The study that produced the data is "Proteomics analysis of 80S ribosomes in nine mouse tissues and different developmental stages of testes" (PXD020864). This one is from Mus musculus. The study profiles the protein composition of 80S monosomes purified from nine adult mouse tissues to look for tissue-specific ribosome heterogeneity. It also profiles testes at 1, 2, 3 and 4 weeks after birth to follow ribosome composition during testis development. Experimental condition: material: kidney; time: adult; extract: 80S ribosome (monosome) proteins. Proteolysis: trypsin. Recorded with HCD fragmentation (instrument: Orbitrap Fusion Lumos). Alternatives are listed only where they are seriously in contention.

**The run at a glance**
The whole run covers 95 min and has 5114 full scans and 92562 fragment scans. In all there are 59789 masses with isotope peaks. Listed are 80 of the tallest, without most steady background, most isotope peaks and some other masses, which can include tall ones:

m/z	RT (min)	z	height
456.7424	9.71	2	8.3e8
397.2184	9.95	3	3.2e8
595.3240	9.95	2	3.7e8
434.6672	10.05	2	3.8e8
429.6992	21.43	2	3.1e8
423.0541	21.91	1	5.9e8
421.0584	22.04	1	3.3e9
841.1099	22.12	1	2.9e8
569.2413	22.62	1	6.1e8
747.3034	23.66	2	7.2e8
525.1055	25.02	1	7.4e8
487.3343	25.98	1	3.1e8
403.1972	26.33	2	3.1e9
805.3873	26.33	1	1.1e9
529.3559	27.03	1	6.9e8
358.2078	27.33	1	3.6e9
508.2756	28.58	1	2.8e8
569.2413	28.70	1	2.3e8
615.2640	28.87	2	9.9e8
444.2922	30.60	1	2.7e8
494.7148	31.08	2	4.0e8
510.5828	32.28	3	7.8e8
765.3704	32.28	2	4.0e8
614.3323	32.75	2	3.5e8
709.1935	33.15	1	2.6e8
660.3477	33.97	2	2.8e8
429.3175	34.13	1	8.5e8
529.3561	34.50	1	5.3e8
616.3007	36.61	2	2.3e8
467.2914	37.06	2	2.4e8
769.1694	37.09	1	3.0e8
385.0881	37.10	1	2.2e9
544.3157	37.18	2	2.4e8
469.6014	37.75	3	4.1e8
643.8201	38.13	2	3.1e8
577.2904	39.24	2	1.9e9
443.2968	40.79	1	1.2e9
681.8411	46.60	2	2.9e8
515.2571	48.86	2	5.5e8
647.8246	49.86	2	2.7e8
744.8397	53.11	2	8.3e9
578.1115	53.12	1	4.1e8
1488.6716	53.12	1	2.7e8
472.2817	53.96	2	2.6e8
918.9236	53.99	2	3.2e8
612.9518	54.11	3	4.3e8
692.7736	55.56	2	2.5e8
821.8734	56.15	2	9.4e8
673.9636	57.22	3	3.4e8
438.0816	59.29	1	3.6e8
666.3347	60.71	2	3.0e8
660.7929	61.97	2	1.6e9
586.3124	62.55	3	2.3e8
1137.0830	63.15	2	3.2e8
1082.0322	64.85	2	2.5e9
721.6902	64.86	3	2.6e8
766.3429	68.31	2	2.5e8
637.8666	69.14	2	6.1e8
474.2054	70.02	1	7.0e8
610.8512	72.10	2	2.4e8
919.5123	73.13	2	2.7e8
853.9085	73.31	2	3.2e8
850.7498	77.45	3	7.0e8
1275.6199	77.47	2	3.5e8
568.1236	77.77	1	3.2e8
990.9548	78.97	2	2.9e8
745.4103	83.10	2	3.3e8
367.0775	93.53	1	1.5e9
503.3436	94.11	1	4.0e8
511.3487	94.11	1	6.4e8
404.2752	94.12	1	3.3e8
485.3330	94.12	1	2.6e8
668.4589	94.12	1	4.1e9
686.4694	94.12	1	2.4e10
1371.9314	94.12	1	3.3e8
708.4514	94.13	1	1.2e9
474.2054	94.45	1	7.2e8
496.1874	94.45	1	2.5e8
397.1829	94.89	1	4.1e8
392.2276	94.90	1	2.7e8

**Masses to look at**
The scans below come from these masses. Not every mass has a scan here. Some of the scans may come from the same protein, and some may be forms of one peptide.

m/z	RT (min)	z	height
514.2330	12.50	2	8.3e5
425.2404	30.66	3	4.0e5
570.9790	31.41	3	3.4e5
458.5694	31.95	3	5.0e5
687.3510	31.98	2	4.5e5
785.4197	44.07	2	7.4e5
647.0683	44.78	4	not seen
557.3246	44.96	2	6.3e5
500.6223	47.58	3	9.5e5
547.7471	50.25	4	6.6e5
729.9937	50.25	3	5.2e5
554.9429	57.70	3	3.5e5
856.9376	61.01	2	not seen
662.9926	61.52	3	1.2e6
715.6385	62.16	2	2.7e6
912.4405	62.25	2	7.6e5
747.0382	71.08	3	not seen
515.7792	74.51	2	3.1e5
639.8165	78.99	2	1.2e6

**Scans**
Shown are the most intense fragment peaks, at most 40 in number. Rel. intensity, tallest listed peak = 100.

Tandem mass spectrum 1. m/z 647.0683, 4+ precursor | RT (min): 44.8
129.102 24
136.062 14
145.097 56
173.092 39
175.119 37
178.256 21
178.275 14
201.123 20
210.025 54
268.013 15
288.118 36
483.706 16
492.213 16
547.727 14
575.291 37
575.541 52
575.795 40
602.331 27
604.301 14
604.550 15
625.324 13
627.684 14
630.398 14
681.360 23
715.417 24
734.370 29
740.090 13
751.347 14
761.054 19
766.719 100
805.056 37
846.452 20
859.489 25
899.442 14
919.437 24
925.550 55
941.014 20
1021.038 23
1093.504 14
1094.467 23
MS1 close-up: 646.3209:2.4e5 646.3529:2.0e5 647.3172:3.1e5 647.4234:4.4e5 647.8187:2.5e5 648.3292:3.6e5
What it could be:
* TADPC(cam)C(cam)YGHTQFHLIPDRLKR: 0.90
Protein: Large ribosomal subunit protein mL65 (Mrps30, Q9D0G0)
Explained peaks: 145.097 [a_2] | 173.092 [b_2] | 175.119 [y_1] | 288.118 [b_3] | 575.291 [y_18(4+)] | 575.541 [y_18(4+) 13C] | 575.795 [y_18(4+) 13C2] | 627.684 [y_15(3+)] | 734.370 [y_17(3+)] | 766.719 [y_18(3+)] | 805.056 [y_19(3+)] | 859.489 [y_14(2+)] | 941.014 [y_15(2+)] | 1021.038 [y_16(2+)]

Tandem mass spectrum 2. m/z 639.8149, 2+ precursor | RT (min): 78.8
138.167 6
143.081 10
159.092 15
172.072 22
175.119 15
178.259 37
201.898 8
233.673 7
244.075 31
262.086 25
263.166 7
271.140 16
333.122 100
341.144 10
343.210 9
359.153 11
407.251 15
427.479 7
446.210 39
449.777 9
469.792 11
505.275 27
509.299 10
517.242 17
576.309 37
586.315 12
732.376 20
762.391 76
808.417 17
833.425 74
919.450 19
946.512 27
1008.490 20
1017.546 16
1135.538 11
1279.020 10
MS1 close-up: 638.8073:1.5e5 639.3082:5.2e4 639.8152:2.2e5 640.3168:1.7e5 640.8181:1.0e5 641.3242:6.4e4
What it could be:
* (carb)-SMALAWASSGVR: 0.90
Protein: Peroxisomal trans-2-enoyl-CoA reductase (Pecr, Q99MZ7)
Explained peaks: 159.092 [immonium W] | 175.119 [y_1] | 244.075 [b_2-H2O] | 262.086 [b_2] | 333.122 [b_3] | 446.210 [b_4] | 505.275 [y_5] | 517.242 [b_5] | 576.309 [y_6] | 762.391 [y_7] | 833.425 [y_8] | 946.512 [y_9] | 1017.546 [y_10]

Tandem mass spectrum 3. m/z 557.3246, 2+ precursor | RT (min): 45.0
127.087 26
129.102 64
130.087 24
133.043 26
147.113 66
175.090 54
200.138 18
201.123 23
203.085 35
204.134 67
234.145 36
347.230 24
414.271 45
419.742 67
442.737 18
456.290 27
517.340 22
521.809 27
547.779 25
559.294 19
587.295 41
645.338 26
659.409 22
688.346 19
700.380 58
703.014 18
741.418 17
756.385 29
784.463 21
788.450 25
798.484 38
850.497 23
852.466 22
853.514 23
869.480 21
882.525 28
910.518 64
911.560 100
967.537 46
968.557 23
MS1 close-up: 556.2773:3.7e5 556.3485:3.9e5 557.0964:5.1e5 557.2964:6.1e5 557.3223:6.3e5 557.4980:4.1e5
What it could be:
* AMLDRIPLGK: 0.99
Protein: L-xylulose reductase (Dcxr, Q91X52)
Explained peaks: 129.102 [y_1-H2O] | 130.087 [y_1-NH3] | 147.113 [y_1] | 175.090 [a_2] | 203.085 [b_2] | 204.134 [y_2] | 414.271 [y_4] | 456.290 [y_8(2+)] | 521.809 [y_9(2+)] | 587.295 [b_5] | 700.380 [b_6] | 798.484 [y_7] | 882.525 [a_8] | 910.518 [b_8] | 911.560 [y_8] | 967.537 [b_9]

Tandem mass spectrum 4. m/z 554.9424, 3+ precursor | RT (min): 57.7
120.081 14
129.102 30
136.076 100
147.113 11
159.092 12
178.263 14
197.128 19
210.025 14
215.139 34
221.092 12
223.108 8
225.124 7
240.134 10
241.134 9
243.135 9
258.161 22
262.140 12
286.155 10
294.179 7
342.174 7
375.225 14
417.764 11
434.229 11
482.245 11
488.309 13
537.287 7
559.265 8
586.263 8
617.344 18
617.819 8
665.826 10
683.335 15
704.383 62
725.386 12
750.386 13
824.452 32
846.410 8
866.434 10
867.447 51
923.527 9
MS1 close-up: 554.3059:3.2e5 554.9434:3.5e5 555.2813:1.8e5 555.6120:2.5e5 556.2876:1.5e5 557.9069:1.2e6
What it could be:
* YGLFKEQNPYEKF: 0.90
Protein: Pituitary tumor-transforming gene 1 protein-interacting protein (Pttg1ip, Q8R143)
Explained peaks: 120.081 [immonium F] | 136.076 [immonium Y] | 221.092 [b_2] | 294.179 [y_2] | 342.174 [y_5(2+)] | 683.335 [y_5] | 750.386 [y_12(2+)] | 866.434 [b_7]

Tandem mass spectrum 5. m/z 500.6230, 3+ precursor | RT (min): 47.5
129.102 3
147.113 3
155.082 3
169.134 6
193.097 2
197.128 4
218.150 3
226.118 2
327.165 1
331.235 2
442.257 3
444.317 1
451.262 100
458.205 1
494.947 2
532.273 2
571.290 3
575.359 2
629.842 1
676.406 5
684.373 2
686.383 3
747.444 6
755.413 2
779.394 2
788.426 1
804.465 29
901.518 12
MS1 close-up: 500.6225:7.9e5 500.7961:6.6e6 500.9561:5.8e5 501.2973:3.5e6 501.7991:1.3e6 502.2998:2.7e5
What it could be: no confident match
Some peaks fit a peptide that may have been co-isolated: VPGATMLLAK (2+), giving 147.113 [y_1] | 197.128 [b_2] | 218.150 [y_2] | 331.235 [y_3] | 444.317 [y_4] | 575.359 [y_5] | 676.406 [y_6] | 747.444 [y_7] | 804.465 [y_8] | 901.518 [y_9]

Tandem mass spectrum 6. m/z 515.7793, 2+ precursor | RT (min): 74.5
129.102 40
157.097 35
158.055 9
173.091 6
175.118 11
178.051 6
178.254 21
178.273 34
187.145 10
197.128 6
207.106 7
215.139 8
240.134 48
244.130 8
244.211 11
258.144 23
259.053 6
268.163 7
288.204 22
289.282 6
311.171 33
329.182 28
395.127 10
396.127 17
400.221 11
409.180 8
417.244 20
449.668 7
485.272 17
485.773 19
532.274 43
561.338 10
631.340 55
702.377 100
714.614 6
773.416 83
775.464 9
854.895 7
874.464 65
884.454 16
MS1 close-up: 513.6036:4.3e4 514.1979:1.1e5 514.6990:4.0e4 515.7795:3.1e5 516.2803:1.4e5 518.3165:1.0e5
What it could be:
* (carb)-LTAAVDELR: 0.90
Protein: Peroxisomal trans-2-enoyl-CoA reductase (Pecr, Q99MZ7)
Explained peaks: 129.102 [a_1] | 157.097 [b_1] | 173.091 [internal TA] | 175.118 [y_1] | 240.134 [b_2-H2O] | 244.130 [internal TAA] | 258.144 [b_2] | 288.204 [y_2] | 311.171 [b_3-H2O] | 329.182 [b_3] | 400.221 [b_4] | 417.244 [y_3] | 532.274 [y_4] | 631.340 [y_5] | 702.377 [y_6] | 773.416 [y_7] | 874.464 [y_8]

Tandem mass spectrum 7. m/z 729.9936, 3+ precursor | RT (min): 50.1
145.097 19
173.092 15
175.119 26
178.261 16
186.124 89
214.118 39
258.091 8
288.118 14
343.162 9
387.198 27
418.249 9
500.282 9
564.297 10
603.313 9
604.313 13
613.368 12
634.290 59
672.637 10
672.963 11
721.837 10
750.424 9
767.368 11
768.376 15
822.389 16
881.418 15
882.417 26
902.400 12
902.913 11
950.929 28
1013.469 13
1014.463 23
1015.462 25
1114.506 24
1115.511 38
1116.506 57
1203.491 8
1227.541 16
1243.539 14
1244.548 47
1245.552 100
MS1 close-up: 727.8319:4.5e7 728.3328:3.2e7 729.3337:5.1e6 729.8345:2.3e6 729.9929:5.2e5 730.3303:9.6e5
Relative to scan 1, the neutral mass is about 397.29 Da lighter. Recurring here: that scan's b_2, b_3 and y_1. Shifted by that mass, divided by the ion's charge: that scan's y_16(2+) to 822.389 (y_13(2+) here), y_18(3+) to 634.290 (y_15(3+) here).
What it could be:
* TADPC(cam)C(cam)YGHTQFHLIPDR: 0.99
Protein: Large ribosomal subunit protein mL65 (Mrps30, Q9D0G0)
Explained peaks: 145.097 [a_2] | 173.092 [b_2] | 175.119 [y_1] | 288.118 [b_3] | 387.198 [y_3] | 500.282 [y_4] | 613.368 [y_5] | 634.290 [y_15(3+)] | 750.424 [y_6] | 822.389 [y_13(2+)] | 902.400 [y_14(2+)] | 950.929 [y_15(2+)]

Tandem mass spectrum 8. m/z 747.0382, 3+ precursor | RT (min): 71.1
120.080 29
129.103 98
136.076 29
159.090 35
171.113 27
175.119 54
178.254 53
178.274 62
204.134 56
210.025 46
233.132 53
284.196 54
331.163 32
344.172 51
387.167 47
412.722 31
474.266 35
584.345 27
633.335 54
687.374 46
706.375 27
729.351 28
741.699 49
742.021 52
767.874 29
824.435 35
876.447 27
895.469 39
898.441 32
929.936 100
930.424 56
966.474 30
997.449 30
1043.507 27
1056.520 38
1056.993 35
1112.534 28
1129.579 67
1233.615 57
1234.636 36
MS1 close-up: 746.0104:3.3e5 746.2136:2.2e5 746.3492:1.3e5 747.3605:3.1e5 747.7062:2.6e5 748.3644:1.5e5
What it could be:
* KSDIYVC(cam)MISFAHNVAAQGK: 0.99
Protein: Rab GDP dissociation inhibitor beta (Gdi2, Q61598)
Explained peaks: 120.080 [immonium F] | 129.103 [y_1-H2O] | 136.076 [immonium Y] | 204.134 [y_2] | 331.163 [b_3] | 412.722 [y_8(2+)] | 474.266 [y_5] | 687.374 [y_7] | 706.375 [b_6] | 824.435 [y_8] | 895.469 [y_9] | 898.441 [y_16(2+)] | 997.449 [b_8] | 1112.534 [y_11-NH3] | 1129.579 [y_11]

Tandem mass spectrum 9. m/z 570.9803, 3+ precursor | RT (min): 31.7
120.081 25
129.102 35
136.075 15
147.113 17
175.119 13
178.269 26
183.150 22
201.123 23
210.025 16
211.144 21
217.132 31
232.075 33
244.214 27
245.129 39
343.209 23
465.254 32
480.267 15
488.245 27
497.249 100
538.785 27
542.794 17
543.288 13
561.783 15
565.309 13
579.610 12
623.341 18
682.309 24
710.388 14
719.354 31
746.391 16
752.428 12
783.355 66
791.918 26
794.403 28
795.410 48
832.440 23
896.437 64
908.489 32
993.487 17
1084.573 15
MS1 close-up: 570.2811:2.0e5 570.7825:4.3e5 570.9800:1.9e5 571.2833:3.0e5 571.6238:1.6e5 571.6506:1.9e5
What it could be:
* KYVVHPQISALNADR: 0.90
Protein: Large ribosomal subunit protein mL65 (Mrps30, Q9D0G0)
Explained peaks: 136.075 [immonium Y] | 175.119 [y_1] | 542.794 [y_10(2+)] | 565.309 [parent-NH3(3+)] | 710.388 [y_13(2+)] | 791.918 [y_14(2+)] | 1084.573 [y_10]

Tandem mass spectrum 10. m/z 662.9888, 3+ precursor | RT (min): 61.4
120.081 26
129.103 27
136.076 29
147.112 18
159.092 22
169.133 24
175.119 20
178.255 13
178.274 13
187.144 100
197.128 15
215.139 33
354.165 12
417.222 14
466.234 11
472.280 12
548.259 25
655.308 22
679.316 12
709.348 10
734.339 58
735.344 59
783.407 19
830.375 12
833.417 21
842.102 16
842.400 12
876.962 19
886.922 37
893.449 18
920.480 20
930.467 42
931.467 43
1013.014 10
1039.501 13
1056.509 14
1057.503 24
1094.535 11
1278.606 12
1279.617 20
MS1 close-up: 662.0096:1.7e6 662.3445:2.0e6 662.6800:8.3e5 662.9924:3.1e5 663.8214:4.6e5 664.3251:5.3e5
What it could be:
* TLLDQ(deam)HGQYPVWMNQR: 0.95
Protein: Protein LLP homolog (Llph, Q9D945)
Explained peaks: 136.076 [immonium Y] | 159.092 [immonium W] | 175.119 [y_1] | 187.144 [a_2] | 197.128 [b_2-H2O] | 215.139 [b_2] | 417.222 [y_3] | 548.259 [y_4] | 709.348 [b_6] | 734.339 [y_5] | 830.375 [y_13(2+)] | 833.417 [y_6] | 886.922 [y_14(2+)] | 930.467 [y_7] | 931.467 [y_7 13C] | 1039.501 [b_9-H2O] | 1057.503 [b_9] | 1278.606 [y_10]

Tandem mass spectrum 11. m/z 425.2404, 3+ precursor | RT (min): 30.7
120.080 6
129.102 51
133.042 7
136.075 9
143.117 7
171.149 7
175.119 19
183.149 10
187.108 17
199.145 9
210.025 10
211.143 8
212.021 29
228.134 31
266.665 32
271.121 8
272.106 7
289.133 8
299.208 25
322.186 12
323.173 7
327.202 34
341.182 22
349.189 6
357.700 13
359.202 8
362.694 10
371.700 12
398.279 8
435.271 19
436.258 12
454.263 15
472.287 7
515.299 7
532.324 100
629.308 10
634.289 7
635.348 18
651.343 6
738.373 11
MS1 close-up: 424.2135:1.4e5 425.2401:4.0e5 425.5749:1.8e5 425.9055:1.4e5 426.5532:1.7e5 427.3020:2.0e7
What it could be:
* C(cam)KPDKLPLFR: 0.98
Protein: Large ribosomal subunit protein mL65 (Mrps30, Q9D0G0)
Explained peaks: 120.080 [immonium F] | 133.042 [a_1] | 175.119 [y_1] | 183.149 [internal LP-CO] | 211.143 [internal LP] | 266.665 [y_4(2+)] | 271.121 [b_2-H2O] | 272.106 [b_2-NH3] | 289.133 [b_2] | 322.186 [y_2] | 341.182 [internal KPD] | 362.694 [b_6-H2O(2+)] | 371.700 [b_6(2+)] | 435.271 [y_3] | 436.258 [y_7-NH3(2+)] | 454.263 [internal PDKL] | 515.299 [y_4-NH3] | 532.324 [y_4] | 629.308 [b_5]

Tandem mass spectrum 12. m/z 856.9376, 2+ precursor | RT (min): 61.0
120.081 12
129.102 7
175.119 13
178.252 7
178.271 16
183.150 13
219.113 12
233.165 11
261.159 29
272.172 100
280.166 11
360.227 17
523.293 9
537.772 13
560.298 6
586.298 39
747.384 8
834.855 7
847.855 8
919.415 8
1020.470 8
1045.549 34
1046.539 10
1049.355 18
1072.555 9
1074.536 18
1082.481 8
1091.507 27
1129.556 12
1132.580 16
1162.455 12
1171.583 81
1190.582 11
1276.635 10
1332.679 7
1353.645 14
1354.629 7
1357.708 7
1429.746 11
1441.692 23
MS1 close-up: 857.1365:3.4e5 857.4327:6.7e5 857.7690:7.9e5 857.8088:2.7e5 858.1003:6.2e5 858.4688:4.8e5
What it could be:
* FLVYVANFDEKDPR: 0.99
Protein: Rab GDP dissociation inhibitor beta (Gdi2, Q61598)
Explained peaks: 120.081 [immonium F] | 175.119 [y_1] | 233.165 [a_2] | 261.159 [b_2] | 272.172 [y_2] | 360.227 [b_3] | 523.293 [b_4] | 1020.470 [y_8] | 1091.507 [y_9] | 1190.582 [y_10] | 1353.645 [y_11] | 1441.692 [b_12]

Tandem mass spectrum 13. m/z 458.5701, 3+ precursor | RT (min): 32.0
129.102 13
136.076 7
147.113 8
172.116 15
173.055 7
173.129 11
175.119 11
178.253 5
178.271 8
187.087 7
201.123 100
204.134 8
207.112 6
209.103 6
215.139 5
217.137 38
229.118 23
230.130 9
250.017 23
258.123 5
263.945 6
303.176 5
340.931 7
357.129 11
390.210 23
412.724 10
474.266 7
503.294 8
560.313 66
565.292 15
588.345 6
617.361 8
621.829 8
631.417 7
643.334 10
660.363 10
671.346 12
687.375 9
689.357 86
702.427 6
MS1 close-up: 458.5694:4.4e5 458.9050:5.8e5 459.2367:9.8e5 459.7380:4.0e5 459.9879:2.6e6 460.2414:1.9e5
Compared with scan 8, this peptide measures about 865.40 Da lighter. The peaks in common include scan 8's y_2, y_5, y_7 and y_8(2+).
What it could be:
* MISFAHNVAAQGK: 0.90
Protein: Rab GDP dissociation inhibitor beta (Gdi2, Q61598)
Explained peaks: 129.102 [y_1-H2O] | 147.113 [y_1] | 204.134 [y_2] | 217.137 [a_2] | 412.724 [y_8(2+)] | 474.266 [y_5] | 565.292 [y_11(2+)] | 621.829 [y_12(2+)] | 687.375 [y_7]

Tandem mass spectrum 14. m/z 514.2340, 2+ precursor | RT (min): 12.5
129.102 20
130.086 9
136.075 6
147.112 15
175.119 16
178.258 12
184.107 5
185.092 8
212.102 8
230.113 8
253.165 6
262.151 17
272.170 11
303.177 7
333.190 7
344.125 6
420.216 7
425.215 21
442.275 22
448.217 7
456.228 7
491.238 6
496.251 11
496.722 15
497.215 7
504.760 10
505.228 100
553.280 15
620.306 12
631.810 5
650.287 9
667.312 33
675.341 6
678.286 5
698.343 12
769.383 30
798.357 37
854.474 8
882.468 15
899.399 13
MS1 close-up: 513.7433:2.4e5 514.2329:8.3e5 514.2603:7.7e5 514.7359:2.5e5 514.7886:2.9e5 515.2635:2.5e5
What it could be:
* QTMNQYSR: 0.99
Protein: Amino acid transporter heavy chain SLC3A1 (Slc3a1, Q91WV7)
Explained peaks: 136.075 [immonium Y] | 175.119 [y_1] | 212.102 [b_2-H2O] | 230.113 [b_2] | 262.151 [y_2] | 344.125 [b_3-NH3] | 425.215 [y_3] | 505.228 [parent-H2O(2+)] | 553.280 [y_4] | 650.287 [y_5-NH3] | 667.312 [y_5] | 798.357 [y_6] | 899.399 [y_7]

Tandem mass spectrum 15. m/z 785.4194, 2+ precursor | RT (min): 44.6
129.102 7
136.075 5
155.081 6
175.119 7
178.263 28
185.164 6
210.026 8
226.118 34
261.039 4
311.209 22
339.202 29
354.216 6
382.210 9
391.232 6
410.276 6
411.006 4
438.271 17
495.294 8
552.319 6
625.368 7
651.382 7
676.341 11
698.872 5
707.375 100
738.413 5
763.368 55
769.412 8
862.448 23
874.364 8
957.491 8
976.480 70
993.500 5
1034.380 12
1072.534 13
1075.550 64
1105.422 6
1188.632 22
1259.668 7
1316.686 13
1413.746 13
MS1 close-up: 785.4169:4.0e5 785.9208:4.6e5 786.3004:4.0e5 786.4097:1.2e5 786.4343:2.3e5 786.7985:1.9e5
What it could be:
* GVPGAIVNVSSQASQR: 0.99
Protein: L-xylulose reductase (Dcxr, Q91X52)
Explained peaks: 129.102 [a_2] | 155.081 [internal PG] | 175.119 [y_1] | 226.118 [internal PGA] | 339.202 [internal PGAI] | 354.216 [a_5] | 382.210 [b_5] | 438.271 [internal PGAIV] | 495.294 [b_6] | 676.341 [y_6] | 707.375 [y_14(2+)] | 763.368 [y_7] | 976.480 [y_9] | 1075.550 [y_10] | 1188.632 [y_11] | 1259.668 [y_12] | 1316.686 [y_13] | 1413.746 [y_14]

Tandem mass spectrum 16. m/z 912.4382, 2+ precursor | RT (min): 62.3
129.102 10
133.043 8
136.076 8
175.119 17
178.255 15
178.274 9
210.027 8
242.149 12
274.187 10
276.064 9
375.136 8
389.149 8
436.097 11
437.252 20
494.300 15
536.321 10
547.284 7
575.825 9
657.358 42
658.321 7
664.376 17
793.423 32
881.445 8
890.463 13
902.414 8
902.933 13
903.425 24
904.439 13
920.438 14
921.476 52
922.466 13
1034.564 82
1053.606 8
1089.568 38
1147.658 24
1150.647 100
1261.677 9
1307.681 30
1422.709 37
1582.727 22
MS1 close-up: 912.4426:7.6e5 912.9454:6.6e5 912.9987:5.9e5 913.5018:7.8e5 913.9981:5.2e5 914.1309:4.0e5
What it could be:
* AAVC(cam)DC(cam)ILQEQVYVR: 0.99
Protein: Large ribosomal subunit protein mL65 (Mrps30, Q9D0G0)
Explained peaks: 133.043 [immonium C(cam)] | 136.076 [immonium Y] | 175.119 [y_1] | 242.149 [b_3] | 274.187 [y_2] | 276.064 [internal C(cam)D] | 375.136 [internal VC(cam)D] | 389.149 [internal DC(cam)I] | 436.097 [internal C(cam)DC(cam)] | 437.252 [y_3] | 536.321 [y_4] | 664.376 [y_5] | 793.423 [y_6] | 903.425 [parent-H2O(2+)] | 904.439 [y_7-NH3] | 921.476 [y_7] | 1034.564 [y_8] | 1147.658 [y_9] | 1307.681 [y_10] | 1422.709 [y_11] | 1582.727 [y_12]

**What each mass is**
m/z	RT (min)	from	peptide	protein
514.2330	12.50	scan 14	QTMNQYSR	Slc3a1
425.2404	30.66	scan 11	C(cam)KPDKLPLFR	Mrps30
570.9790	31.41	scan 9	KYVVHPQISALNADR	Mrps30
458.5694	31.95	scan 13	MISFAHNVAAQGK	Gdi2
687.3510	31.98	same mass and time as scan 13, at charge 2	MISFAHNVAAQGK	Gdi2
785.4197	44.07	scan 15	GVPGAIVNVSSQASQR	Dcxr
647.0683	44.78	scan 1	TADPC(cam)C(cam)YGHTQFHLIPDRLKR	Mrps30
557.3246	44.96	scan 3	AMLDRIPLGK	Dcxr
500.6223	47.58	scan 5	not assigned	-
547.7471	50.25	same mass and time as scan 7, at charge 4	TADPC(cam)C(cam)YGHTQFHLIPDR	Mrps30
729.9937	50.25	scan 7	TADPC(cam)C(cam)YGHTQFHLIPDR	Mrps30
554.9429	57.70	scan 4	YGLFKEQNPYEKF	Pttg1ip
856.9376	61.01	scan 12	FLVYVANFDEKDPR	Gdi2
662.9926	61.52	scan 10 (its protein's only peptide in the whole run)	TLLDQ(deam)HGQYPVWMNQR	Llph (rests on one peptide)
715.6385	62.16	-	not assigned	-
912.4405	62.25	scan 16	AAVC(cam)DC(cam)ILQEQVYVR	Mrps30
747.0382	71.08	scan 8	KSDIYVC(cam)MISFAHNVAAQGK	Gdi2
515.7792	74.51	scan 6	(carb)-LTAAVDELR	Pecr
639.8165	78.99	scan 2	(carb)-SMALAWASSGVR	Pecr

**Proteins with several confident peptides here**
- Scans 1, 7, 9, 11 and 16: 5 peptides of Large ribosomal subunit protein mL65 (Mrps30, Q9D0G0). These scans cover residues 90-104, 138-152, 260-269 and 282-302 of its 442 residues.
- Scans 2 and 6: 2 peptides of Peroxisomal trans-2-enoyl-CoA reductase (Pecr, Q99MZ7). These scans cover residues 55-63 and 184-195 of its 303 residues.
- Scans 3 and 15: 2 peptides of L-xylulose reductase (Dcxr, Q91X52). These scans cover residues 126-141 and 199-208 of its 244 residues.
- Scans 8, 12 and 13: 3 peptides of Rab GDP dissociation inhibitor beta (Gdi2, Q61598). These scans cover residues 143-156 and 329-348 of its 445 residues.